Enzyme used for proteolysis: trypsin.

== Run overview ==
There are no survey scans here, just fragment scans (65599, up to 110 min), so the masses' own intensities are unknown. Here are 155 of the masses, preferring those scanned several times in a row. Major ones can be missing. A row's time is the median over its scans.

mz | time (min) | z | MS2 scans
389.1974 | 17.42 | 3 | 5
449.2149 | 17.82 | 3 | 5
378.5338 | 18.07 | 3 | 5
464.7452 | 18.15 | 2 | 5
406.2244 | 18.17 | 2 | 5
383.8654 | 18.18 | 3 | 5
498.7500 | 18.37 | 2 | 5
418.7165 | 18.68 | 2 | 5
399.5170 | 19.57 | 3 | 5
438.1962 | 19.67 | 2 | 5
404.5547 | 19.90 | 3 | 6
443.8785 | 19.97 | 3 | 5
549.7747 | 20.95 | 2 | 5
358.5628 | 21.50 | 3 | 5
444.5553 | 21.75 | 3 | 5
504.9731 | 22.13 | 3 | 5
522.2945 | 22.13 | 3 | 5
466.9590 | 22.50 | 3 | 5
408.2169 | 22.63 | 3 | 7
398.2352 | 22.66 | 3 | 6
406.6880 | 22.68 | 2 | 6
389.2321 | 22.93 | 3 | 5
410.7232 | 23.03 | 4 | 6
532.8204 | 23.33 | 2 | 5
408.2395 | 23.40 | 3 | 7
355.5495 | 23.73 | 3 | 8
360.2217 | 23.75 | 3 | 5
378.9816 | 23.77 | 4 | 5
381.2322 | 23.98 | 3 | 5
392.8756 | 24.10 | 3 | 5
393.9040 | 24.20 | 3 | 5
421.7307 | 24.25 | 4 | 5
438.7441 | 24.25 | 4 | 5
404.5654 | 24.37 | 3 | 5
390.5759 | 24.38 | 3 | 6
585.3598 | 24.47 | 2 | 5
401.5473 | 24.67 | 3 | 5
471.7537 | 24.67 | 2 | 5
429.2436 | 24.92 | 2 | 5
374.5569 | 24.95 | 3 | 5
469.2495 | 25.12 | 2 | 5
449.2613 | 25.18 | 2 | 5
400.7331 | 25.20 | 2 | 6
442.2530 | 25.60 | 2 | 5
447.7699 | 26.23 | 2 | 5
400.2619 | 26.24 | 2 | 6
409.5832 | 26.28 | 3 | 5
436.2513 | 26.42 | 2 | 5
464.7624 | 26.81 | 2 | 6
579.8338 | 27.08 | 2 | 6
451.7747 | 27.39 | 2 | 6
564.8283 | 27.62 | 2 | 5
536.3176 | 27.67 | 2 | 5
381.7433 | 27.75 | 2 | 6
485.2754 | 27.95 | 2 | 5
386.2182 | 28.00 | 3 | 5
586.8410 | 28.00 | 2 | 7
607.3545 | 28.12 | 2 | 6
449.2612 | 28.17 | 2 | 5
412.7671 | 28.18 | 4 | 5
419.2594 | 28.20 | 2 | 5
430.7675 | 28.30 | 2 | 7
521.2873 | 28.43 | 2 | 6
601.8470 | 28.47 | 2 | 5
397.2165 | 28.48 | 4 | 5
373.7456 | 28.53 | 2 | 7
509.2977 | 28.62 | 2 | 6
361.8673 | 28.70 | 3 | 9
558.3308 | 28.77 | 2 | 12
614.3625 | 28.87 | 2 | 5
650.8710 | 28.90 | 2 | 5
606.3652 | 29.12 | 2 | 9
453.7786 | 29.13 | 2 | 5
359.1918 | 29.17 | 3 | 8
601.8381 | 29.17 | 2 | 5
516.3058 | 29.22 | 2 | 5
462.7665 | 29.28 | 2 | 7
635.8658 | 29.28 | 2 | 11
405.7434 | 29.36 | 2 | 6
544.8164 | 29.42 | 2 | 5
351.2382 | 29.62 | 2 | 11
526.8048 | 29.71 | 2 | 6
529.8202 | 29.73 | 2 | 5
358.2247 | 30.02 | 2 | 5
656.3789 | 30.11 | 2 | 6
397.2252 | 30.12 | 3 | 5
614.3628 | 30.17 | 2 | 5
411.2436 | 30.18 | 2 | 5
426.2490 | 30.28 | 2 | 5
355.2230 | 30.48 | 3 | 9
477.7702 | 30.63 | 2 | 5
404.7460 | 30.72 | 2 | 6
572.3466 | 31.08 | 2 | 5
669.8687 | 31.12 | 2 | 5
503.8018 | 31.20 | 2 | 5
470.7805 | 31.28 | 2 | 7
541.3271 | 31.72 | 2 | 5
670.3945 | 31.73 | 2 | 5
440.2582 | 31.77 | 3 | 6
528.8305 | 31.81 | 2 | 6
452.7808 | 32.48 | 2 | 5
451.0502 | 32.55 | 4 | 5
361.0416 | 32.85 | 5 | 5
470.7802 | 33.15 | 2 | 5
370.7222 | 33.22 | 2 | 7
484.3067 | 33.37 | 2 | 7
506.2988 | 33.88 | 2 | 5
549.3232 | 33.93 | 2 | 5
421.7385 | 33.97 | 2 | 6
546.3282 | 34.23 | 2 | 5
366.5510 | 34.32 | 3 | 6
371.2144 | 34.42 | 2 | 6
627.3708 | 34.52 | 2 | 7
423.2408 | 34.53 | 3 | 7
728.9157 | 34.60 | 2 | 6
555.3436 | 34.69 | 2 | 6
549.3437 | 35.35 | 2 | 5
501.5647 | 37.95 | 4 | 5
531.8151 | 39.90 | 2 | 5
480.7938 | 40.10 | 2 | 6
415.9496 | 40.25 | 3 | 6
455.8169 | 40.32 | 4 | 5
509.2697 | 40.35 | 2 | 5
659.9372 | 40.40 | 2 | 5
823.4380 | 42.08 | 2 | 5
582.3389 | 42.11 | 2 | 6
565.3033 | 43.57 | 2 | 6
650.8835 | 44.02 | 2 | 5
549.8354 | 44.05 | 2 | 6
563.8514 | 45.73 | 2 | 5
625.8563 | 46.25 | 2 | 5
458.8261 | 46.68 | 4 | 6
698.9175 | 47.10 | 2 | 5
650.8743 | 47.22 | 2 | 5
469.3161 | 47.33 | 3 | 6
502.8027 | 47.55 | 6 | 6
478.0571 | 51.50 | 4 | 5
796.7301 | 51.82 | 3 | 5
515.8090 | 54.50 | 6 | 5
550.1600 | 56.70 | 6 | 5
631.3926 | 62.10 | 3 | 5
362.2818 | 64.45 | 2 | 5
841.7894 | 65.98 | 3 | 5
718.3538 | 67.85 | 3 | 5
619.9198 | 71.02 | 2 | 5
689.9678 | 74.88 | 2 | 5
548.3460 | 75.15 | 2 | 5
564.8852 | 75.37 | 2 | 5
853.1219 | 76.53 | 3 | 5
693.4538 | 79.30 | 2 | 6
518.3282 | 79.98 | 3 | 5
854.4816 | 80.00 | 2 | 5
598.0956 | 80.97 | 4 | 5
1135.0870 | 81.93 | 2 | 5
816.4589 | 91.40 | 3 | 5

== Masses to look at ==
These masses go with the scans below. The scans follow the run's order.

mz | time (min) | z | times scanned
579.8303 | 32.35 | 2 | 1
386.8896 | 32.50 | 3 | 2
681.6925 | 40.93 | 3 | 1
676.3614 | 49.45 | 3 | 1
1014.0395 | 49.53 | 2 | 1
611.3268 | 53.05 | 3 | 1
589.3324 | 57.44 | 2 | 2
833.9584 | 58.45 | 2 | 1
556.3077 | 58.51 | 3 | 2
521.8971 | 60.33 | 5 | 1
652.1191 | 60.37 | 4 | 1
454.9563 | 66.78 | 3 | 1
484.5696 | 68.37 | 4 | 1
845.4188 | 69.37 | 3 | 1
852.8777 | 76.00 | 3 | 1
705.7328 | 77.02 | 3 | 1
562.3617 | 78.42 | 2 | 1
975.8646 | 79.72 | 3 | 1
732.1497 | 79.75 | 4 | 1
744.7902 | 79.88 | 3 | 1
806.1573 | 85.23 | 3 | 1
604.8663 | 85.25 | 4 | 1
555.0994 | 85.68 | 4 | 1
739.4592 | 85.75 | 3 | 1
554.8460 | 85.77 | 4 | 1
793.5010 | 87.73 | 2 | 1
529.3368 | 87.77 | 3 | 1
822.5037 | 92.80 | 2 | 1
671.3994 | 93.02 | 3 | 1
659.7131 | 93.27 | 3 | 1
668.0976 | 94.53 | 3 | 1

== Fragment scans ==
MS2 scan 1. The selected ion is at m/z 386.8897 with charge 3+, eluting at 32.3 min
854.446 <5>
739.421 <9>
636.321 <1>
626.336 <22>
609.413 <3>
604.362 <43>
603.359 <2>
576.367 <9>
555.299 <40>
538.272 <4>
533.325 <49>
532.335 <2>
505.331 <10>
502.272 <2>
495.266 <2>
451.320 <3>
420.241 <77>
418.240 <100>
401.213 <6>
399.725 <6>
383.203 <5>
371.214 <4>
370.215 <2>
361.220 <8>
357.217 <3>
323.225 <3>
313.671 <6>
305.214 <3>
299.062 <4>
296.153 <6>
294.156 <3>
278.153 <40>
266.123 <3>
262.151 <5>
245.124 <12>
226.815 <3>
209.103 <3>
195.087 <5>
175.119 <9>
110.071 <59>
Explained peaks: 175.119 (y1 +R); 262.151 (y2 +S); 361.220 (y3 +V); 418.240 (y4 +G); 555.299 (y5 +H); 278.153 (y5^2+); 626.336 (y6 +A); 313.671 (y6^2+); 739.421 (y7 +I); 370.215 (y7^2+); 420.241 (b1 +[TMTpro]-D); 533.325 (b2 +I); 604.362 (b3 +A); 371.214 (b4^2+ +H); 399.725 (b5^2+ +G); 245.124 (y2-17); 401.213 (y4-17); 538.272 (y5-17); 505.331 (a2); 576.367 (a3); 195.087 (int HG); 209.103 (int AH); 266.123 (int AHG); 294.156 (int HGV); 110.071 (H immonium); 305.214 (tag ion)
Top candidate: [TMTpro]-DIAHGVSR, near certain, 99%

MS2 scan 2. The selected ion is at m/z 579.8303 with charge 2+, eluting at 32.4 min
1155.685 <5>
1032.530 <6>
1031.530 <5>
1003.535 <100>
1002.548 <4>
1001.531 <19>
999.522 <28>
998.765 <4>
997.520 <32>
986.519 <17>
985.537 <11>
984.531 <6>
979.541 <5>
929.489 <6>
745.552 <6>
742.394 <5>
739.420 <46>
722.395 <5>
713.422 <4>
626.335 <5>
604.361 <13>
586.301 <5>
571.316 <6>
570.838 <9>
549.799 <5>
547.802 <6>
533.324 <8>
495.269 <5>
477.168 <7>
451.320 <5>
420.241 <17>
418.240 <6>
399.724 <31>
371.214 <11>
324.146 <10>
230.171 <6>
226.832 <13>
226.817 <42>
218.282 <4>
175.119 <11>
Same neutral mass as scan 1, in a different charge state and at about the same time. The peaks in common include that scan's b2, b3, b4^2+, b5^2+, y1, y4, y6 and y7.
Explained peaks: 175.119 (y1 +R); 418.240 (y4 +GVS); 626.335 (y6 +AH); 739.420 (y7 +I); 420.241 (b1 +[TMTpro]-D); 533.324 (b2 +I); 604.361 (b3 +A); 371.214 (b4^2+ +H); 399.724 (b5^2+ +G); 722.395 (y7-17); 571.316 (precursor-17^2+)
Top candidate: [TMTpro]-DIAHGVSR, near certain, 98%

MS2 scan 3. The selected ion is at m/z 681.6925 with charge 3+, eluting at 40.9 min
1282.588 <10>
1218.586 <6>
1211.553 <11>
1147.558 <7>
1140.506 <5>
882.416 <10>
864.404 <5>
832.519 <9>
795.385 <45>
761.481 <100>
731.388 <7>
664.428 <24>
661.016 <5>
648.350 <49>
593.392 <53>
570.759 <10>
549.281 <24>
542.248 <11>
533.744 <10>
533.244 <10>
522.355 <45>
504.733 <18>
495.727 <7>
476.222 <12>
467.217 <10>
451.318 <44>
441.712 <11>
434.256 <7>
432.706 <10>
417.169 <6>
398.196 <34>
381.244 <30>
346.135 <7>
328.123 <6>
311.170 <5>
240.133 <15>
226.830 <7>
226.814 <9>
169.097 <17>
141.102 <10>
Explained peaks: 451.318 (y1 +K[TMTpro]); 522.355 (y2 +A); 593.392 (y3 +A); 664.428 (y4 +A); 761.481 (y5 +P); 381.244 (y5^2+); 832.519 (y6 +A); 434.256 (b1 +[TMTpro]-E); 549.281 (b2 +D); 648.350 (b3 +V); 795.385 (b4 +M[Oxidation]); 882.416 (b5 +S); 1140.506 (b9); 1211.553 (b10 +A); 1282.588 (b11 +A); 731.388 (b4-64); 864.404 (b5-18); 1147.558 (b10-64); 1218.586 (b11-64); 141.102 (int AP-28); 169.097 (int AP); 240.133 (int AAP); 311.170 (int AAPA)
Top candidate: [TMTpro]-EDVM[Oxidation]SSGGGAAPAAAK[TMTpro], near certain, 99%

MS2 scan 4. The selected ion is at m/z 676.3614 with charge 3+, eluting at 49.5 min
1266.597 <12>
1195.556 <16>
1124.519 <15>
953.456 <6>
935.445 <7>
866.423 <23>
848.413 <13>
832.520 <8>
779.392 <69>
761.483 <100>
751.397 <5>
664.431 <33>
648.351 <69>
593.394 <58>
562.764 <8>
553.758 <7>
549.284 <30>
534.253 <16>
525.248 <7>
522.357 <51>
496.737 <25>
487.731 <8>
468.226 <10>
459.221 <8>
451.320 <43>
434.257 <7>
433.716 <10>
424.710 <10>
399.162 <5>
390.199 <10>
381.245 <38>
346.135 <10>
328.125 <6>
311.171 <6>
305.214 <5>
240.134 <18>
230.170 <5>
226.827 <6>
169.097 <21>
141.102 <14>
Relative to scan 3, this peptide measures about 15.99 Da lighter. The peaks in common include scan 3's b3, y1, y2, y3, y4, y5, y5^2+ and y6. Shifted by that mass: scan 3's b4 to 779.392, b5 to 866.423, b9 to 1124.519, b10 to 1195.556, b11 to 1266.597.
Explained peaks: 451.320 (y1 +K[TMTpro]); 522.357 (y2 +A); 593.394 (y3 +A); 664.431 (y4 +A); 761.483 (y5 +P); 381.245 (y5^2+); 832.520 (y6 +A); 434.257 (b1 +[TMTpro]-E); 549.284 (b2 +D); 648.351 (b3 +V); 779.392 (b4 +M); 866.423 (b5 +S); 953.456 (b6 +S); 1124.519 (b9 +GGG); 1195.556 (b10 +A); 1266.597 (b11 +A); 848.413 (b5-18); 935.445 (b6-18); 751.397 (a4); 141.102 (int AP-28); 169.097 (int AP); 240.134 (int AAP); 311.171 (int AAPA); 305.214 (tag ion)
Top candidate: [TMTpro]-EDVMSSGGGAAPAAAK[TMTpro], near certain, 99%

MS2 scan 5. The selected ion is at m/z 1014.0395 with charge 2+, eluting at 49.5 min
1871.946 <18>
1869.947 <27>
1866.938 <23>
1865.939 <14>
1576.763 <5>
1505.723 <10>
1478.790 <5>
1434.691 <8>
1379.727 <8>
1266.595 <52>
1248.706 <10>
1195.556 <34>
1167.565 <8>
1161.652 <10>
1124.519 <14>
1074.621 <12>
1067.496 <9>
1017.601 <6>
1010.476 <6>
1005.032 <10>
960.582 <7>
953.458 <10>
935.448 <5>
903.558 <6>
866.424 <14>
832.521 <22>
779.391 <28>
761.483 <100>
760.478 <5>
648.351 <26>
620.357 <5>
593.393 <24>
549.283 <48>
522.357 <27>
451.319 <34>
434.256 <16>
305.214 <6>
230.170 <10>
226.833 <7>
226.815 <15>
The same neutral mass as scan 4, at another charge and at about the same time. Shared peaks include that scan's b9, b10, b11, y1, y2, y3, y5 and y6.
Explained peaks: 451.319 (y1 +K[TMTpro]); 522.357 (y2 +A); 593.393 (y3 +A); 761.483 (y5 +PA); 832.521 (y6 +A); 903.558 (y7 +A); 960.582 (y8 +G); 1017.601 (y9 +G); 1074.621 (y10 +G); 1161.652 (y11 +S); 1379.727 (y13 +MS); 1478.790 (y14 +V); 434.256 (b1 +[TMTpro]-E); 549.283 (b2 +D); 648.351 (b3 +V); 779.391 (b4 +M); 866.424 (b5 +S); 953.458 (b6 +S); 1010.476 (b7 +G); 1067.496 (b8 +G); 1124.519 (b9 +G); 1195.556 (b10 +A); 1266.595 (b11 +A); 1434.691 (b13 +PA); 1505.723 (b14 +A); 1576.763 (b15 +A); 935.448 (b6-18); 620.357 (a3); 1167.565 (a10); 1005.032 (precursor-18^2+); 305.214 (tag ion)
Top candidate: [TMTpro]-EDVMSSGGGAAPAAAK[TMTpro], near certain, 99%

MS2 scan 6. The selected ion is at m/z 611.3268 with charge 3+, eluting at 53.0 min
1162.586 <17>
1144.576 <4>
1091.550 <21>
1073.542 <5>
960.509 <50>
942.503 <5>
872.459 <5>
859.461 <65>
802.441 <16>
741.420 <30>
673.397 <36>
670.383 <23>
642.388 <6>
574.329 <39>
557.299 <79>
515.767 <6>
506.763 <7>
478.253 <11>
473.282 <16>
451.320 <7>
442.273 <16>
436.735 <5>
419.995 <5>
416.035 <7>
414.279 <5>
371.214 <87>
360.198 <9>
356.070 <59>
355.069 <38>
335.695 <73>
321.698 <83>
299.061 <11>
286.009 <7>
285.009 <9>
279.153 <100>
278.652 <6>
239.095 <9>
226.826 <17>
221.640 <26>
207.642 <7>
Explained peaks: 360.198 (y3 +QGR); 473.282 (y4 +L); 574.329 (y5 +T); 673.397 (y6 +V); 802.441 (y7 +E); 859.461 (y8 +G); 960.509 (y9 +T); 1091.550 (y10 +M); 1162.586 (y11 +A); 442.273 (b1 +[TMTpro]-H); 221.640 (b1^2+); 557.299 (b2 +D); 279.153 (b2^2+); 670.383 (b3 +I); 335.695 (b3^2+); 741.420 (b4 +A); 371.214 (b4^2+); 872.459 (b5 +M); 436.735 (b5^2+); 515.767 (b7^2+ +TG); 942.503 (y9-18); 1073.542 (y10-18); 1144.576 (y11-18); 478.253 (b6-18^2+); 506.763 (b7-18^2+); 414.279 (a1); 642.388 (a3)
Top candidate: [TMTpro]-HDIAMTGEVTLQGR, near certain, 99%

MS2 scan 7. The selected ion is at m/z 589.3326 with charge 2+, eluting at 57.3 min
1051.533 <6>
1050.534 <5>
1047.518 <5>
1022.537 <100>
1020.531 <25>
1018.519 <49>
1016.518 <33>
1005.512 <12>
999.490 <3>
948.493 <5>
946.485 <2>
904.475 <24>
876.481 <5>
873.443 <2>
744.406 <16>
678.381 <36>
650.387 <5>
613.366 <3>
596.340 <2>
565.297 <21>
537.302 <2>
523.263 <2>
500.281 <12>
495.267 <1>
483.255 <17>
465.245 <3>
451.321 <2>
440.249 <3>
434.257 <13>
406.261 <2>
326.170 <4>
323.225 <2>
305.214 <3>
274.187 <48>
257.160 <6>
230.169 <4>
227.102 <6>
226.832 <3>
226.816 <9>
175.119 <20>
Explained peaks: 175.119 (y1 +R); 274.187 (y2 +V); 500.281 (y4 +PE); 613.366 (y5 +L); 744.406 (y6 +M); 434.257 (b1 +[TMTpro]-E); 565.297 (b2 +M); 678.381 (b3 +L); 904.475 (b5 +PE); 257.160 (y2-17); 483.255 (y4-17); 596.340 (y5-17); 406.261 (a1); 537.302 (a2); 650.387 (a3); 876.481 (a5); 227.102 (int PE); 326.170 (int PEV); 305.214 (tag ion)
Top candidate: [TMTpro]-EMLPEVR, near certain, 98%

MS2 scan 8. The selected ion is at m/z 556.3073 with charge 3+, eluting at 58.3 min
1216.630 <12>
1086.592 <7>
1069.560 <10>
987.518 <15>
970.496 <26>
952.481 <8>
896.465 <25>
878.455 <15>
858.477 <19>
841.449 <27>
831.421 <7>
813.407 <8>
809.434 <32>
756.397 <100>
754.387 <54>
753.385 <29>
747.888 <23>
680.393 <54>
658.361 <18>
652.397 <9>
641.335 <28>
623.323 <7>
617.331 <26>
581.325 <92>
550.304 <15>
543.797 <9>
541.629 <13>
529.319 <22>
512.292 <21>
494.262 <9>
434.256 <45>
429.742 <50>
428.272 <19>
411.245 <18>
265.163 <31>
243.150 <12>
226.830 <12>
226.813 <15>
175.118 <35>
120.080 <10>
Explained peaks: 175.118 (y1 +R); 428.272 (y3 +PR); 529.319 (y4 +T); 265.163 (y4^2+); 658.361 (y5 +E); 858.477 (y7 +SL); 429.742 (y7^2+); 987.518 (y8 +E); 494.262 (y8^2+); 1086.592 (y9 +V); 543.797 (y9^2+); 617.331 (y10^2+ +F); 434.256 (b1 +[TMTpro]-E); 581.325 (b2 +F); 680.393 (b3 +V); 809.434 (b4 +E); 896.465 (b5 +S); 411.245 (y3-17); 512.292 (y4-17); 641.335 (y5-17); 841.449 (y7-17); 970.496 (y8-17); 1069.560 (y9-17); 1216.630 (y10-17); 878.455 (b5-18); 652.397 (a3); 550.304 (precursor-18^3+); 120.080 (F immonium)
Top candidate: [TMTpro]-EFVESLETPRR, near certain, 99%

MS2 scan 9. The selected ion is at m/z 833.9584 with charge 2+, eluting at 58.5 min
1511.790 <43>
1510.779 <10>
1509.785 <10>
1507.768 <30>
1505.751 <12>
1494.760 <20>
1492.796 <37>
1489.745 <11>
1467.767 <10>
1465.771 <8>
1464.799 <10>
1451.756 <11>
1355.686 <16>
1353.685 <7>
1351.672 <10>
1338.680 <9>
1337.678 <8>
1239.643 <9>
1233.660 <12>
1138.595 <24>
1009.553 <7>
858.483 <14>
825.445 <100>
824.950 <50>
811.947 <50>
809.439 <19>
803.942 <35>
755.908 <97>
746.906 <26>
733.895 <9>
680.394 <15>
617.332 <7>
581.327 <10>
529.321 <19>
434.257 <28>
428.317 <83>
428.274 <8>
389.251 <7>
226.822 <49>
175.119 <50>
The same neutral mass as scan 8, in a different charge state and at about the same time. The peaks in common include that scan's b2, b3, b4, y1, y3, y4, y7 and y10^2+.
Explained peaks: 175.119 (y1 +R); 428.274 (y3 +PR); 529.321 (y4 +T); 858.483 (y7 +SLE); 1233.660 (y10 +FVE); 617.332 (y10^2+); 434.257 (b1 +[TMTpro]-E); 581.327 (b2 +F); 680.394 (b3 +V); 809.439 (b4 +E); 1009.553 (b6 +SL); 1138.595 (b7 +E); 1239.643 (b8 +T); 1492.796 (b10 +PR); 746.906 (b10^2+); 1464.799 (a10); 824.950 (precursor-18^2+); 825.445 (precursor-17^2+)
Top candidate: [TMTpro]-EFVESLETPRR, near certain, 99%

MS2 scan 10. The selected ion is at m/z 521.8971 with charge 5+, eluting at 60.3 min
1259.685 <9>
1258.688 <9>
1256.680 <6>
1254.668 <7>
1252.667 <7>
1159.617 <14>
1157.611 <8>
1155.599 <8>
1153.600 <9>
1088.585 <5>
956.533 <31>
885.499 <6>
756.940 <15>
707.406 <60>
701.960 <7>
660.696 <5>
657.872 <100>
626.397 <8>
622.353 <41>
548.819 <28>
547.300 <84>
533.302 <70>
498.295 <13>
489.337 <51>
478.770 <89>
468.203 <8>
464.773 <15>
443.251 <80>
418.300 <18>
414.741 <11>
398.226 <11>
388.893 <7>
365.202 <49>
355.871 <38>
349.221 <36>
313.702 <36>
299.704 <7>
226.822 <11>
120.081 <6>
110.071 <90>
Explained peaks: 226.822 (y3^3+ +AK[TMTpro]R); 498.295 (y6^2+ +TSE); 548.819 (y7^2+ +T); 622.353 (y8^2+ +F); 657.872 (y9^2+ +A); 707.406 (y10^2+ +V); 756.940 (y11^2+ +V); 660.696 (y16^3+); 418.300 (b1 +[TMTpro]-L); 489.337 (b2 +A); 626.397 (b3 +H); 313.702 (b3^2+); 349.221 (b4^2+ +A); 414.741 (b5^2+ +M); 885.499 (b6 +G); 443.251 (b6^2+); 956.533 (b7 +A); 478.770 (b7^2+); 547.300 (b8^2+ +H); 365.202 (b8^3+); 398.226 (b9^3+ +V); 110.071 (H immonium); 120.081 (F immonium)
Top candidate: [TMTpro]-LAHAMGAHVVAFTTSEAK[TMTpro]R, near certain, 99%

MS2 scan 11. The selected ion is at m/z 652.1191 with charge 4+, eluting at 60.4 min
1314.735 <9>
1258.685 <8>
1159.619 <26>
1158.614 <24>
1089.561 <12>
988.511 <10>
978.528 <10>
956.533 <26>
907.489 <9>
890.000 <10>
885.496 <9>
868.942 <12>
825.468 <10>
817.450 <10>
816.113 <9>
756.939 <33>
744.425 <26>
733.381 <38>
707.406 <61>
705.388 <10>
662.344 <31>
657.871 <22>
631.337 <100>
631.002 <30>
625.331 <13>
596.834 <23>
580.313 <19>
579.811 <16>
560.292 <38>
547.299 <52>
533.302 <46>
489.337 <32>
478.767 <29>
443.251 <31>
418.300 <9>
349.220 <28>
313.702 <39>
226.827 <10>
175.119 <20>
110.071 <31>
Same neutral mass as scan 10, at another charge and at about the same time. Recurring here: scan 10's b6^2+, b7, b7^2+, b8^2+, y3^3+, y9^2+, y10^2+ and y11^2+.
Explained peaks: 175.119 (y1 +R); 226.827 (y3^3+ +AK[TMTpro]); 1314.735 (y9); 657.871 (y9^2+); 707.406 (y10^2+ +V); 756.939 (y11^2+ +V); 825.468 (y12^2+ +H); 418.300 (b1 +[TMTpro]-L); 489.337 (b2 +A); 313.702 (b3^2+ +H); 349.220 (b4^2+ +A); 885.496 (b6 +MG); 443.251 (b6^2+); 956.533 (b7 +A); 478.767 (b7^2+); 547.299 (b8^2+ +H); 596.834 (b9^2+ +V); 110.071 (H immonium)
Top candidate: [TMTpro]-LAHAMGAHVVAFTTSEAK[TMTpro]R, near certain, 99%

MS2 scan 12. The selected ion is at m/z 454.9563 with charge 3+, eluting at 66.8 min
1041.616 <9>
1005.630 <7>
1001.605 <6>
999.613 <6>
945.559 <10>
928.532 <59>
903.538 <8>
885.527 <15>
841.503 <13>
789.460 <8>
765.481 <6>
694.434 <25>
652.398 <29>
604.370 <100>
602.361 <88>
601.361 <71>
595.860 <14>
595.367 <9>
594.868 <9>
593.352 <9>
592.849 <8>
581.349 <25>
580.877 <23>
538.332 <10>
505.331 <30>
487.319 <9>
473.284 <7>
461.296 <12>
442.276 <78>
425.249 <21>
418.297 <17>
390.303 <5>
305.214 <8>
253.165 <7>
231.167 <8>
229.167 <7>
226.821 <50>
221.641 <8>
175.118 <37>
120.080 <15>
Explained peaks: 175.118 (y1 +R); 442.276 (y4 +PGL); 221.641 (y4^2+); 945.559 (y8); 473.284 (y8^2+); 418.297 (b1 +[TMTpro]-L); 505.331 (b2 +S); 652.398 (b3 +F); 765.481 (b4 +I); 461.296 (b5^2+ +R); 538.332 (b7^2+ +PG); 594.868 (b8^2+ +L); 425.249 (y4-17); 581.349 (y5-17); 694.434 (y6-17); 841.503 (y7-17); 928.532 (y8-17); 487.319 (b2-18); 1001.605 (b6-17); 390.303 (a1); 120.080 (F immonium); 305.214 (tag ion); 595.367 (b8^2+ iso1)
Top candidate: [TMTpro]-LSFIRPGLR, near certain, 99%

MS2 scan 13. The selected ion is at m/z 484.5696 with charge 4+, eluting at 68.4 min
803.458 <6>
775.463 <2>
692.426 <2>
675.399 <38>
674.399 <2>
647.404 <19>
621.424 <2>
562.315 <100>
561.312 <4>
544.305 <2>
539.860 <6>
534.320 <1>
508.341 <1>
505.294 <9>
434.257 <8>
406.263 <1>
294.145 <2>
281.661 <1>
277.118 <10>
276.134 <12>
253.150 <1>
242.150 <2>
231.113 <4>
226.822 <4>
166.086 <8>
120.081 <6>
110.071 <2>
Explained peaks: 508.341 (y2 +GK[TMTpro]); 621.424 (y3 +L); 539.860 (b4^2+); 110.071 (H immonium)
Top candidate: [TMTpro]-LDK[TMTpro]LHVLGK[TMTpro], likely, 65%

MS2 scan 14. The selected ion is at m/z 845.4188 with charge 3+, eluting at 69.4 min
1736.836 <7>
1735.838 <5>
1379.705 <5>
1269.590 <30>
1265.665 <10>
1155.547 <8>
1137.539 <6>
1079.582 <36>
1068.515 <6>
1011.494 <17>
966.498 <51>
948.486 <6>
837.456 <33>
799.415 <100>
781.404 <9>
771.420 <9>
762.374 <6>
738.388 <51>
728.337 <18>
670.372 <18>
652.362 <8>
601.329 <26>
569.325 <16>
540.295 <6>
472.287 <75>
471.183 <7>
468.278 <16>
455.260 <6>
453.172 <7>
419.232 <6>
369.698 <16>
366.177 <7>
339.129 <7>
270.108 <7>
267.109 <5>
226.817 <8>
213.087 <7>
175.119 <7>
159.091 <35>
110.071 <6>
Explained peaks: 175.119 (y1 +R); 472.287 (y4 +PLS); 601.329 (y5 +E); 738.388 (y6 +H); 369.698 (y6^2+); 837.456 (y7 +V); 419.232 (y7^2+); 966.498 (y8 +E); 1079.582 (y9 +L); 540.295 (y9^2+); 1265.665 (y10 +W); 1379.705 (y11 +N); 1735.838 (y15); 468.278 (b1 +[TMTpro]-Y); 569.325 (b2 +T); 670.372 (b3 +T); 799.415 (b4 +E); 1011.494 (b6 +PD); 1068.515 (b7 +G); 1155.547 (b8 +S); 1269.590 (b9 +N); 455.260 (y4-17); 948.486 (y8-18); 652.362 (b3-18); 781.404 (b4-18); 1137.539 (b8-18); 771.420 (a4); 213.087 (int PD); 267.109 (int HE); 270.108 (int PDG); 366.177 (int EVH); 471.183 (int PDGSN); 110.071 (H immonium); 159.091 (W immonium); 1736.836 (y15 iso1)
Top candidate: [TMTpro]-YTTEPDGSNWLEVHEPLSR, near certain, 99%

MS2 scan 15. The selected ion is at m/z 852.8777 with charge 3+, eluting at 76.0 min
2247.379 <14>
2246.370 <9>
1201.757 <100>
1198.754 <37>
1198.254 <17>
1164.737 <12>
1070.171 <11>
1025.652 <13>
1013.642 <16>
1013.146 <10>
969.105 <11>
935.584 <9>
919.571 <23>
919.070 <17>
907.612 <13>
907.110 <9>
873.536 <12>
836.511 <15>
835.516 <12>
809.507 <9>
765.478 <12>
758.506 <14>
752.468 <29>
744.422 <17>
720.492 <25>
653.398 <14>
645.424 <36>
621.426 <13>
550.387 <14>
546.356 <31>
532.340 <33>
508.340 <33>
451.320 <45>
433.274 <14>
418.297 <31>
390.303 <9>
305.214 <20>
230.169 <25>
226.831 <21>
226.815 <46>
Explained peaks: 451.320 (y1 +K[TMTpro]); 508.340 (y2 +G); 621.426 (y3 +I); 720.492 (y4 +V); 835.516 (y5 +D); 907.110 (y8^2+ +K[TMTpro]IK[TMTpro]); 1013.146 (y10^2+ +PD); 1070.171 (y11^2+ +N); 418.297 (b1 +[TMTpro]-I); 532.340 (b2 +N); 744.422 (b4 +PD); 919.070 (b8^2+); 390.303 (a1); 305.214 (tag ion); 907.612 (y8^2+ iso1); 919.571 (b8^2+ iso1); 1013.642 (y10^2+ iso1)
Top candidate: [TMTpro]-INPDK[TMTpro]IK[TMTpro]DVIGK[TMTpro], near certain, 99%

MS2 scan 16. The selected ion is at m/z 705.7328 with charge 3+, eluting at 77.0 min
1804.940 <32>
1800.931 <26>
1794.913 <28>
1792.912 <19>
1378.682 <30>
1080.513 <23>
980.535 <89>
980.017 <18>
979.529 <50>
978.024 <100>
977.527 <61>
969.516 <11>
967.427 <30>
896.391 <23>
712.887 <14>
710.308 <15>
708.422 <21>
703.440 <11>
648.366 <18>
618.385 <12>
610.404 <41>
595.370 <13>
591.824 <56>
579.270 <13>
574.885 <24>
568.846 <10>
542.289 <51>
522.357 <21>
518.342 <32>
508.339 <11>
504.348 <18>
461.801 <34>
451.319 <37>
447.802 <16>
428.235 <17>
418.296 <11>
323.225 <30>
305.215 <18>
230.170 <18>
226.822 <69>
Explained peaks: 579.270 (y5); 710.308 (y6 +M); 896.391 (y7 +W); 967.427 (y8 +A); 1080.513 (y9 +L); 1378.682 (y12 +GQI); 461.801 (b3^2+ +[TMTpro]-K[TMTpro]GQ); 518.342 (b4^2+ +I); 574.885 (b5^2+ +L); 610.404 (b6^2+ +A); 703.440 (b7^2+ +W); 305.215 (tag ion)
Top candidate: [TMTpro]-K[TMTpro]GQILAWMSSTER, near certain, 99%

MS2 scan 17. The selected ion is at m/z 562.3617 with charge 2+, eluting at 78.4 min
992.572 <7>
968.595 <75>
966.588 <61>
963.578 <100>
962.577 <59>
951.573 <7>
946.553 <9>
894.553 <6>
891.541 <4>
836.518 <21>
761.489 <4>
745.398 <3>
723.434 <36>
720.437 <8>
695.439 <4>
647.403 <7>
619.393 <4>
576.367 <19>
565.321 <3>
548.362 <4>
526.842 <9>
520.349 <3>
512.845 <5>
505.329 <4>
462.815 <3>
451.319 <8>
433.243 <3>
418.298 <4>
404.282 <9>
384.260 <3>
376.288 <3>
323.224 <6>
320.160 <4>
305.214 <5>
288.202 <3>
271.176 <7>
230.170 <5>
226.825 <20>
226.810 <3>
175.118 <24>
Explained peaks: 175.118 (y1 +R); 288.202 (y2 +I); 619.393 (y5 +AFL); 720.437 (y6 +T); 404.282 (b1 +[TMTpro]-V); 505.329 (b2 +T); 576.367 (b3 +A); 723.434 (b4 +F); 836.518 (b5 +L); 271.176 (y2-17); 384.260 (y3-17); 376.288 (a1); 695.439 (a4); 320.160 (int TAF); 433.243 (int TAFL); 305.214 (tag ion)
Top candidate: [TMTpro]-VTAFLIR, near certain, 99%

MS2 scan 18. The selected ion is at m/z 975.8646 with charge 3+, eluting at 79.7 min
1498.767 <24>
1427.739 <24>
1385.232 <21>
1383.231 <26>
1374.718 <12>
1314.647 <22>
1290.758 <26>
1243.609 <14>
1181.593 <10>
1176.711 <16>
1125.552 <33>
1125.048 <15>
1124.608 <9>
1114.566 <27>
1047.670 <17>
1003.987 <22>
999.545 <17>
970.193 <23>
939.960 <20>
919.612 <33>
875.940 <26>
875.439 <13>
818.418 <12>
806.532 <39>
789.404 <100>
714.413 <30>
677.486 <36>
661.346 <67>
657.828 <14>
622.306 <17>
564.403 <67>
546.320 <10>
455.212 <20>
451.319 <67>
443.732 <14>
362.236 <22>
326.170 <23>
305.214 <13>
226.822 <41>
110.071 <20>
Explained peaks: 451.319 (y1 +K[TMTpro]); 564.403 (y2 +L); 677.486 (y3 +I); 806.532 (y4 +E); 919.612 (y5 +L); 1047.670 (y6 +Q); 1176.711 (y7 +E); 1290.758 (y8 +N); 714.413 (y9^2+ +H); 362.236 (b1 +[TMTpro]-G); 546.320 (b3 +PS); 661.346 (b4 +D); 789.404 (b5 +Q); 999.545 (b7 +PL); 1114.566 (b8 +D); 1243.609 (b9 +E); 1314.647 (b10 +A); 1427.739 (b11 +L); 1498.767 (b12 +A); 818.418 (b13^2+ +H); 875.439 (b14^2+ +N); 939.960 (b15^2+ +E); 1003.987 (b16^2+ +Q); 1125.048 (b18^2+ +LE); 1181.593 (b19^2+ +I); 1124.608 (y17-17^2+); 970.193 (precursor-17^3+); 326.170 (int PLD); 455.212 (int PLDE); 110.071 (H immonium); 305.214 (tag ion); 875.940 (b14^2+ iso1); 1125.552 (b18^2+ iso1)
Top candidate: [TMTpro]-GPSDQPLDEALAHNEQLEILK[TMTpro], near certain, 99%

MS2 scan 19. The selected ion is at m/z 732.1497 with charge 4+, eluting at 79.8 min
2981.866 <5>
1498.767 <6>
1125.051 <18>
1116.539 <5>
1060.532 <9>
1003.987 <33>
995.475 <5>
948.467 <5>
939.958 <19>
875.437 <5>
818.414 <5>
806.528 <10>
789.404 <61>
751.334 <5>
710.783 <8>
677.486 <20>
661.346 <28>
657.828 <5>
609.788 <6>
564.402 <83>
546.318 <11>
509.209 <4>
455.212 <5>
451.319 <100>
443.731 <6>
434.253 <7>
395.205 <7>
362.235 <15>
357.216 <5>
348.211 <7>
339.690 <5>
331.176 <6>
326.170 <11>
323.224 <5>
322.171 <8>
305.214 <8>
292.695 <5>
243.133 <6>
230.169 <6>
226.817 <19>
Same neutral mass as scan 18, in a different charge state and at about the same time. Shared peaks include scan 18's b14^2+, b15^2+, b16^2+, b18^2+, y1, y2, y3 and y4.
Explained peaks: 451.319 (y1 +K[TMTpro]); 564.402 (y2 +L); 677.486 (y3 +I); 806.528 (y4 +E); 362.235 (b1 +[TMTpro]-G); 546.318 (b3 +PS); 661.346 (b4 +D); 789.404 (b5 +Q); 1498.767 (b12); 818.414 (b13^2+ +H); 875.437 (b14^2+ +N); 939.958 (b15^2+ +E); 1003.987 (b16^2+ +Q); 1060.532 (b17^2+ +L); 1125.051 (b18^2+ +E); 995.475 (b16-17^2+); 1116.539 (b18-17^2+); 243.133 (int LE); 326.170 (int PLD); 455.212 (int PLDE); 509.209 (int HNEQ); 305.214 (tag ion)
Top candidate: [TMTpro]-GPSDQPLDEALAHNEQLEILK[TMTpro], near certain, 99%

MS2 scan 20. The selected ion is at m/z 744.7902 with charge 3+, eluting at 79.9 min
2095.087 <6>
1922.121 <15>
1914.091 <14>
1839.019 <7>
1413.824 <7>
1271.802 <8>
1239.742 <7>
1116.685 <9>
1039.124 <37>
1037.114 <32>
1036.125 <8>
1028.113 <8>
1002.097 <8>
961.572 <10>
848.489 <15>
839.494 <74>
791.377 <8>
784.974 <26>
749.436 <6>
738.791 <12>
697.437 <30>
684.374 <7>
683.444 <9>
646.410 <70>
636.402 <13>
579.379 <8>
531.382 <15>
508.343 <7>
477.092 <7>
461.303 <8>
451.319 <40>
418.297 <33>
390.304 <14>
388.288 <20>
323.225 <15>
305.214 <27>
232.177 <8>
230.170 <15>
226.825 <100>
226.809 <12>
Explained peaks: 451.319 (y1 +K[TMTpro]); 579.379 (y2 +Q); 839.494 (y4 +PY); 1271.802 (y5 +K[TMTpro]); 636.402 (y5^2+); 418.297 (b1 +[TMTpro]-I); 531.382 (b2 +L); 646.410 (b3 +D); 848.489 (b4 +W[Oxidation]); 961.572 (b5 +I); 697.437 (b6^2+ +K[TMTpro]); 390.304 (a1); 738.791 (precursor-18^3+); 1116.685 (precursor^2+); 305.214 (tag ion)
Top candidate: [TMTpro]-ILDW[Oxidation]IK[TMTpro]PYQK[TMTpro], very likely, 90%

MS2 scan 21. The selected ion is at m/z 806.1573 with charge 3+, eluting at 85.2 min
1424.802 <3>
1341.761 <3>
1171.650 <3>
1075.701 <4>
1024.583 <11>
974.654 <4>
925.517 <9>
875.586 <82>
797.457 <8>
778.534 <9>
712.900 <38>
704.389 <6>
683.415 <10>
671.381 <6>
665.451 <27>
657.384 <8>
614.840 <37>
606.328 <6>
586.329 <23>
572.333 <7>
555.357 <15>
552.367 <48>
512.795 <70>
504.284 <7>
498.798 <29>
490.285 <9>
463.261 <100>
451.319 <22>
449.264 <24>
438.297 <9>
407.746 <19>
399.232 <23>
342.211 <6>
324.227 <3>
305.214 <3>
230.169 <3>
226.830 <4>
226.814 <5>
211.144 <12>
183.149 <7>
Explained peaks: 451.319 (y1 +K[TMTpro]); 552.367 (y2 +T); 665.451 (y3 +I); 778.534 (y4 +L); 875.586 (y5 +P); 438.297 (y5^2+); 974.654 (y6 +V); 1075.701 (y7 +T); 555.357 (b2 +[TMTpro]-LH); 683.415 (b3 +Q); 342.211 (b3^2+); 797.457 (b4 +N); 399.232 (b4^2+); 925.517 (b5 +Q); 463.261 (b5^2+); 1024.583 (b6 +V); 512.795 (b6^2+); 1171.650 (b7 +F); 586.329 (b7^2+); 614.840 (b8^2+ +G); 1341.761 (b9 +L); 671.381 (b9^2+); 324.227 (y3-18^2+); 504.284 (b6-17^2+); 606.328 (b8-17^2+); 1424.802 (b10-18); 712.900 (b10-18^2+); 183.149 (int PL-28); 211.144 (int PL); 305.214 (tag ion)
Top candidate: [TMTpro]-LHQNQVFGLTVPLITK[TMTpro], near certain, 99%

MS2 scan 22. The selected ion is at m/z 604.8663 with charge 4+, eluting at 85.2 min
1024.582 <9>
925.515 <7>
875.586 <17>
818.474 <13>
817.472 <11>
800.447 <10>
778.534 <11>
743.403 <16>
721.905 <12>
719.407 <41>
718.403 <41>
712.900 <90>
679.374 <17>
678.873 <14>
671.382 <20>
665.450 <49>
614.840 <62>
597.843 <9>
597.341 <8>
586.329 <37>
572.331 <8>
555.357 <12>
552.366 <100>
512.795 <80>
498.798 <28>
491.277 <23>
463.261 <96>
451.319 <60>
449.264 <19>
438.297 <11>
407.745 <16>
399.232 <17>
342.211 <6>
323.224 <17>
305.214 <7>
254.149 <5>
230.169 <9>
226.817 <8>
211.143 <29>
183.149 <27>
Same neutral mass as scan 21, at another charge and at about the same time. The peaks in common include that scan's b8^2+, b9^2+, y1, y2, y3, y4, y5 and y5^2+.
Explained peaks: 451.319 (y1 +K[TMTpro]); 552.366 (y2 +T); 665.450 (y3 +I); 778.534 (y4 +L); 875.586 (y5 +P); 438.297 (y5^2+); 555.357 (b2 +[TMTpro]-LH); 342.211 (b3^2+ +Q); 399.232 (b4^2+ +N); 925.515 (b5 +Q); 463.261 (b5^2+); 1024.582 (b6 +V); 512.795 (b6^2+); 586.329 (b7^2+ +F); 614.840 (b8^2+ +G); 671.382 (b9^2+ +L); 721.905 (b10^2+ +T); 712.900 (b10-18^2+); 183.149 (int PL-28); 211.143 (int PL); 305.214 (tag ion)
Top candidate: [TMTpro]-LHQNQVFGLTVPLITK[TMTpro], very likely, 90%

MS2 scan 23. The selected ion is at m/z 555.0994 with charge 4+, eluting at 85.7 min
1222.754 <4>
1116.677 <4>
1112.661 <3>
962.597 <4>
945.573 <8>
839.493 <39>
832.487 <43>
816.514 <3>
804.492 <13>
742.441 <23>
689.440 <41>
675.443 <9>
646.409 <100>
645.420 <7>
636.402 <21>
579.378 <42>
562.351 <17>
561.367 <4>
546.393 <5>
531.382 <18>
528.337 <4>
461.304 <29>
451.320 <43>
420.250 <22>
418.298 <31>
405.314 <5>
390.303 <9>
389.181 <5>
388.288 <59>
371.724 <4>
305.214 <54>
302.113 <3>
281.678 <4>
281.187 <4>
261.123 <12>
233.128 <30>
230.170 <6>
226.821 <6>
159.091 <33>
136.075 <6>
Explained peaks: 451.320 (y1 +K[TMTpro]); 579.378 (y2 +Q); 742.441 (y3 +Y); 371.724 (y3^2+); 839.493 (y4 +P); 420.250 (y4^2+); 636.402 (y5^2+ +K[TMTpro]); 418.298 (b1 +[TMTpro]-I); 531.382 (b2 +L); 646.409 (b3 +D); 832.487 (b4 +W); 945.573 (b5 +I); 689.440 (b6^2+ +K[TMTpro]); 561.367 (y2-18); 562.351 (y2-17); 281.678 (y2-17^2+); 390.303 (a1); 804.492 (a4); 233.128 (int PY-28); 261.123 (int PY); 302.113 (int DW); 389.181 (int PYQ); 546.393 (int IK[TMTpro]); 136.075 (Y immonium); 159.091 (W immonium); 305.214 (tag ion)
Top candidate: [TMTpro]-ILDWIK[TMTpro]PYQK[TMTpro] as its M+1 isotope, very likely, 90%

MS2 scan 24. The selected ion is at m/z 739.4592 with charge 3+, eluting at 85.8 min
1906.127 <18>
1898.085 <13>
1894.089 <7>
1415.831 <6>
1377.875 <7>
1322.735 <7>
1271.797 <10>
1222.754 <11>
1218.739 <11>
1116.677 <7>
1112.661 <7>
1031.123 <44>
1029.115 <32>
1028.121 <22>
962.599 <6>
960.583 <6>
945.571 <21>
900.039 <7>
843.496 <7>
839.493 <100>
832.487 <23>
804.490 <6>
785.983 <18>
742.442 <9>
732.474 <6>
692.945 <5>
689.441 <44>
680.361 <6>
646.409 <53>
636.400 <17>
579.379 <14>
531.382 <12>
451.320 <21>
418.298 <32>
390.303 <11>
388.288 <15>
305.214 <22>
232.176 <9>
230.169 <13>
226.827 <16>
Relative to scan 20, this peptide measures about 15.99 Da lighter. Recurring here: that scan's b1, b2, b3, y1, y2, y4, y5 and y5^2+. Moved by the same mass, divided by the ion's charge: that scan's b4 to 832.487, b5 to 945.571, b6^2+ to 689.441.
Explained peaks: 451.320 (y1 +K[TMTpro]); 579.379 (y2 +Q); 742.442 (y3 +Y); 839.493 (y4 +P); 1271.797 (y5 +K[TMTpro]); 636.400 (y5^2+); 692.945 (y6^2+ +I); 785.983 (y7^2+ +W); 843.496 (y8^2+ +D); 900.039 (y9^2+ +L); 418.298 (b1 +[TMTpro]-I); 531.382 (b2 +L); 646.409 (b3 +D); 832.487 (b4 +W); 945.571 (b5 +I); 1377.875 (b6 +K[TMTpro]); 689.441 (b6^2+); 390.303 (a1); 804.490 (a4); 732.474 (int WIK[TMTpro]); 305.214 (tag ion)
Top candidate: [TMTpro]-ILDWIK[TMTpro]PYQK[TMTpro], near certain, 99%

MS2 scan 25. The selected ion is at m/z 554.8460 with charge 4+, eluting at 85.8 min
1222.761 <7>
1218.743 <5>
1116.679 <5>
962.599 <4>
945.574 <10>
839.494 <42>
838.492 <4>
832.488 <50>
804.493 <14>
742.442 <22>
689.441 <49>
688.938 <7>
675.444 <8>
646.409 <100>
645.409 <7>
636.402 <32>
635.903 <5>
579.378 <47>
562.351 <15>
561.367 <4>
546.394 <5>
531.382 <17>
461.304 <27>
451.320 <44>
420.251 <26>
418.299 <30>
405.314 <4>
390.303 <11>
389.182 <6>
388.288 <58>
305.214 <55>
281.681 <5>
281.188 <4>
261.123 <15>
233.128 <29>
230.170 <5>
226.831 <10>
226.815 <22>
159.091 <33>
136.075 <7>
Same neutral mass as scan 24, at another charge and at about the same time. Shared peaks include that scan's b4, b5, b6^2+, y1, y2, y3, y4 and y5^2+.
Explained peaks: 451.320 (y1 +K[TMTpro]); 579.378 (y2 +Q); 742.442 (y3 +Y); 839.494 (y4 +P); 420.251 (y4^2+); 636.402 (y5^2+ +K[TMTpro]); 418.299 (b1 +[TMTpro]-I); 531.382 (b2 +L); 646.409 (b3 +D); 832.488 (b4 +W); 945.574 (b5 +I); 689.441 (b6^2+ +K[TMTpro]); 561.367 (y2-18); 562.351 (y2-17); 281.681 (y2-17^2+); 390.303 (a1); 804.493 (a4); 233.128 (int PY-28); 261.123 (int PY); 389.182 (int PYQ); 546.394 (int IK[TMTpro]); 136.075 (Y immonium); 159.091 (W immonium); 305.214 (tag ion)
Top candidate: [TMTpro]-ILDWIK[TMTpro]PYQK[TMTpro], near certain, 99%

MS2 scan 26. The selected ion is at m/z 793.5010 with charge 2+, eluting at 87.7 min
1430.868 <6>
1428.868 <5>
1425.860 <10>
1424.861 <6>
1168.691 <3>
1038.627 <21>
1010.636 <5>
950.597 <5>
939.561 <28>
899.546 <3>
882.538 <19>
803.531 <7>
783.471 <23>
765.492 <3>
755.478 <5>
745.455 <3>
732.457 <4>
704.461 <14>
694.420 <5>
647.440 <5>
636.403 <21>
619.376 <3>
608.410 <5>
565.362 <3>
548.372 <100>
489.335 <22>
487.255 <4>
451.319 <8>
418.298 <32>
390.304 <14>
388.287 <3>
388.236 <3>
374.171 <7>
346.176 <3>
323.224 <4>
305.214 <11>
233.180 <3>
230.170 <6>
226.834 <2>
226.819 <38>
Explained peaks: 451.319 (y1 +K[TMTpro]); 548.372 (y2 +P); 647.440 (y3 +V); 704.461 (y4 +G); 803.531 (y5 +V); 950.597 (y6 +F); 418.298 (b1 +[TMTpro]-I); 489.335 (b2 +A); 636.403 (b3 +F); 783.471 (b4 +F); 882.538 (b5 +V); 939.561 (b6 +G); 1038.627 (b7 +V); 390.304 (a1); 608.410 (a3); 755.478 (a4); 1010.636 (a7); 305.214 (tag ion)
Top candidate: [TMTpro]-IAFFVGVPK[TMTpro], near certain, 99%

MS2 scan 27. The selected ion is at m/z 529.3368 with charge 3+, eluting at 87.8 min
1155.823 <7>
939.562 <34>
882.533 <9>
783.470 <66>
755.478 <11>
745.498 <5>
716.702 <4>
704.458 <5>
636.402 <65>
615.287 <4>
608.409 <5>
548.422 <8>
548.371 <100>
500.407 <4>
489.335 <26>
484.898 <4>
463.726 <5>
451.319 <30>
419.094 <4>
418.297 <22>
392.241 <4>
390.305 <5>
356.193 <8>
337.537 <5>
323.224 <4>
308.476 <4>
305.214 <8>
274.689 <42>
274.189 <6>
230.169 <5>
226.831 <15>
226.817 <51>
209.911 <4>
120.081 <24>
The same neutral mass as scan 26, in a different charge state and at about the same time. Recurring here: scan 26's b2, b3, b4, b5, b6, y1, y2 and y4.
Explained peaks: 451.319 (y1 +K[TMTpro]); 548.371 (y2 +P); 274.689 (y2^2+); 704.458 (y4 +GV); 418.297 (b1 +[TMTpro]-I); 489.335 (b2 +A); 636.402 (b3 +F); 783.470 (b4 +F); 882.533 (b5 +V); 939.562 (b6 +G); 390.305 (a1); 608.409 (a3); 755.478 (a4); 120.081 (F immonium); 305.214 (tag ion)
Top candidate: [TMTpro]-IAFFVGVPK[TMTpro], near certain, 99%

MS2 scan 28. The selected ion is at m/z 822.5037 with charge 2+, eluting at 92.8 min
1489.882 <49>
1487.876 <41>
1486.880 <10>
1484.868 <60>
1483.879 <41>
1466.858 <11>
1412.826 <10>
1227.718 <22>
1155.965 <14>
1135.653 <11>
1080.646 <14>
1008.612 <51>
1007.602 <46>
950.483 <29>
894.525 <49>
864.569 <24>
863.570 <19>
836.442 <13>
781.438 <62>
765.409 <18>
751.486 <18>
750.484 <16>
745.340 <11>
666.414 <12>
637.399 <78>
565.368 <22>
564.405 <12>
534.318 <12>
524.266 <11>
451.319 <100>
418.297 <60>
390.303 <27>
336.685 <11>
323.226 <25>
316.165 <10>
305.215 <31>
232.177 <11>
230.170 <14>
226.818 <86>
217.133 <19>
Explained peaks: 451.319 (y1 +K[TMTpro]); 637.399 (y2 +W); 750.484 (y3 +L); 863.570 (y4 +L); 418.297 (b1 +[TMTpro]-L); 565.368 (b2 +F); 666.414 (b3 +T); 781.438 (b4 +D); 894.525 (b5 +L); 1007.602 (b6 +L); 390.303 (a1); 305.215 (tag ion); 1008.612 (b6 iso1)
Top candidate: [TMTpro]-LFTDLLWK[TMTpro], near certain, 99%

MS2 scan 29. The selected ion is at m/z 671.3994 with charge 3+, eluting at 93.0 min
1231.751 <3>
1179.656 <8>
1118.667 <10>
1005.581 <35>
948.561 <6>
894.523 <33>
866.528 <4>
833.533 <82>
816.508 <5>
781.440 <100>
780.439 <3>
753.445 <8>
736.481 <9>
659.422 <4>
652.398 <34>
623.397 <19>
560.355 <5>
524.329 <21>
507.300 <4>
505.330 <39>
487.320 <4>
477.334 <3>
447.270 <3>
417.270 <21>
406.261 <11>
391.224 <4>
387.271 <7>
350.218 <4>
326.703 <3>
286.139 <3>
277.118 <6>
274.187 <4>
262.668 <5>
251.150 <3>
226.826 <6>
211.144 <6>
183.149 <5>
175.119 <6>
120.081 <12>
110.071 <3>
Explained peaks: 175.119 (y1 +R); 274.187 (y2 +V); 387.271 (y3 +L); 524.329 (y4 +H); 262.668 (y4^2+); 623.397 (y5 +V); 736.481 (y6 +L); 833.533 (y7 +P); 417.270 (y7^2+); 948.561 (y8 +D); 1005.581 (y9 +G); 1118.667 (y10 +L); 1231.751 (y11 +L); 406.261 (b1 +[TMTpro]-T); 505.330 (b2 +V); 652.398 (b3 +F); 781.440 (b4 +E); 894.523 (b5 +L); 1179.656 (b8 +LGD); 507.300 (y4-17); 816.508 (y7-17); 487.320 (b2-18); 477.334 (a2); 753.445 (a4); 866.528 (a5); 183.149 (int PL-28); 211.144 (int PL); 251.150 (int HL); 277.118 (int FE); 286.139 (int LGD); 350.218 (int LVH); 447.270 (int PLVH); 560.355 (int PLVHL); 659.422 (int PLVHLV); 110.071 (H immonium); 120.081 (F immonium)
Top candidate: [TMTpro]-TVFELLGDPLVHLVR, near certain, 99%

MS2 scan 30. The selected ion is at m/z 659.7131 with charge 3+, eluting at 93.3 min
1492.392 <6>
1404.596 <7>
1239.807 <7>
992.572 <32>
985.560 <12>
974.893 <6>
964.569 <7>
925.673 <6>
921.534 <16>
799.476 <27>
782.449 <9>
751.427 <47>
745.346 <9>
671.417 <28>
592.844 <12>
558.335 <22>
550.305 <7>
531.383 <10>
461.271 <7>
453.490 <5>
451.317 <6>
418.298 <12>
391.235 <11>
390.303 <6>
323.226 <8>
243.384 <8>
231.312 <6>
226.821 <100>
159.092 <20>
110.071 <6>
Explained peaks: 558.335 (y5); 671.417 (y6 +I); 799.476 (y7 +Q); 985.560 (y8 +W); 418.298 (b1 +[TMTpro]-I); 751.427 (b4 +FAD); 921.534 (b6 +LG); 992.572 (b7 +A); 782.449 (y7-17); 390.303 (a1); 159.092 (W immonium)
Top candidate: [TMTpro]-IFADLGAWQIAQLAR, near certain, 99%

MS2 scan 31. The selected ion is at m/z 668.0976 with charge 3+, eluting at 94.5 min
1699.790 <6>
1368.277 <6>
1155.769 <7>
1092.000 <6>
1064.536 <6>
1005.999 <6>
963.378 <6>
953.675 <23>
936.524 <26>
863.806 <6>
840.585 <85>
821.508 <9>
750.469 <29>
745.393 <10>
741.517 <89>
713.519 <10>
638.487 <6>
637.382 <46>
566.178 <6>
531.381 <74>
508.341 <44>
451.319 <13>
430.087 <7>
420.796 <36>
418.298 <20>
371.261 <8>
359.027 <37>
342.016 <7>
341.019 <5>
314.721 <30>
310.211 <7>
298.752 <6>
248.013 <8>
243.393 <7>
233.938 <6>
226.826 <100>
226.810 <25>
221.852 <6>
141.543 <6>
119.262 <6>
Explained peaks: 451.319 (y1 +K[TMTpro]); 508.341 (y2 +G); 637.382 (y3 +E); 750.469 (y4 +L); 821.508 (y5 +A); 936.524 (y6 +N[Deamidated]); 418.298 (b1 +[TMTpro]-L); 531.381 (b2 +I); 741.517 (b4 +PL); 840.585 (b5 +V); 953.675 (b6 +I); 713.519 (a4); 310.211 (int PLV)
Top candidate: [TMTpro]-LIPLVILN[Deamidated]ALEGK[TMTpro], very likely, 90%

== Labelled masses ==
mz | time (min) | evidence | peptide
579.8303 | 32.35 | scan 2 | [TMTpro]-DIAHGVSR
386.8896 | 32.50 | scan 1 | [TMTpro]-DIAHGVSR
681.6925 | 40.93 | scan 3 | [TMTpro]-EDVM[Oxidation]SSGGGAAPAAAK[TMTpro]
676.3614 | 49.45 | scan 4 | [TMTpro]-EDVMSSGGGAAPAAAK[TMTpro]
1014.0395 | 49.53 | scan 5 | [TMTpro]-EDVMSSGGGAAPAAAK[TMTpro]
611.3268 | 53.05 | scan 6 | [TMTpro]-HDIAMTGEVTLQGR
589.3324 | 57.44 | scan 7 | [TMTpro]-EMLPEVR
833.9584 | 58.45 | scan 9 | [TMTpro]-EFVESLETPRR
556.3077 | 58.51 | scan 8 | [TMTpro]-EFVESLETPRR
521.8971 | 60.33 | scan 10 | [TMTpro]-LAHAMGAHVVAFTTSEAK[TMTpro]R
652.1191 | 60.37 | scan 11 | [TMTpro]-LAHAMGAHVVAFTTSEAK[TMTpro]R
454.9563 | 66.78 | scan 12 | [TMTpro]-LSFIRPGLR
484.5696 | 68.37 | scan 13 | [TMTpro]-LDK[TMTpro]LHVLGK[TMTpro] (uncertain)
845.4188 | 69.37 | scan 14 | [TMTpro]-YTTEPDGSNWLEVHEPLSR
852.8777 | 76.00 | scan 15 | [TMTpro]-INPDK[TMTpro]IK[TMTpro]DVIGK[TMTpro]
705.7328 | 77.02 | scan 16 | [TMTpro]-K[TMTpro]GQILAWMSSTER
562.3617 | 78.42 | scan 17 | [TMTpro]-VTAFLIR
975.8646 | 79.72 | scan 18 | [TMTpro]-GPSDQPLDEALAHNEQLEILK[TMTpro]
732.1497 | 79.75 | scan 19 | [TMTpro]-GPSDQPLDEALAHNEQLEILK[TMTpro]
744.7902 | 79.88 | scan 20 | [TMTpro]-ILDW[Oxidation]IK[TMTpro]PYQK[TMTpro]
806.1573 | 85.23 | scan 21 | [TMTpro]-LHQNQVFGLTVPLITK[TMTpro]
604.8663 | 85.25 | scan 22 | [TMTpro]-LHQNQVFGLTVPLITK[TMTpro]
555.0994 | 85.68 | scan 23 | [TMTpro]-ILDWIK[TMTpro]PYQK[TMTpro] as its M+1 isotope
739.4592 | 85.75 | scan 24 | [TMTpro]-ILDWIK[TMTpro]PYQK[TMTpro]
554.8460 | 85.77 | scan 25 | [TMTpro]-ILDWIK[TMTpro]PYQK[TMTpro]
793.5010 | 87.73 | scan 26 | [TMTpro]-IAFFVGVPK[TMTpro]
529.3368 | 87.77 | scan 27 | [TMTpro]-IAFFVGVPK[TMTpro]
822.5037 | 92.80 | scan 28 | [TMTpro]-LFTDLLWK[TMTpro]
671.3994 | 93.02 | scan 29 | [TMTpro]-TVFELLGDPLVHLVR
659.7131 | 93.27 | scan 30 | [TMTpro]-IFADLGAWQIAQLAR
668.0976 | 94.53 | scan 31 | [TMTpro]-LIPLVILN[Deamidated]ALEGK[TMTpro]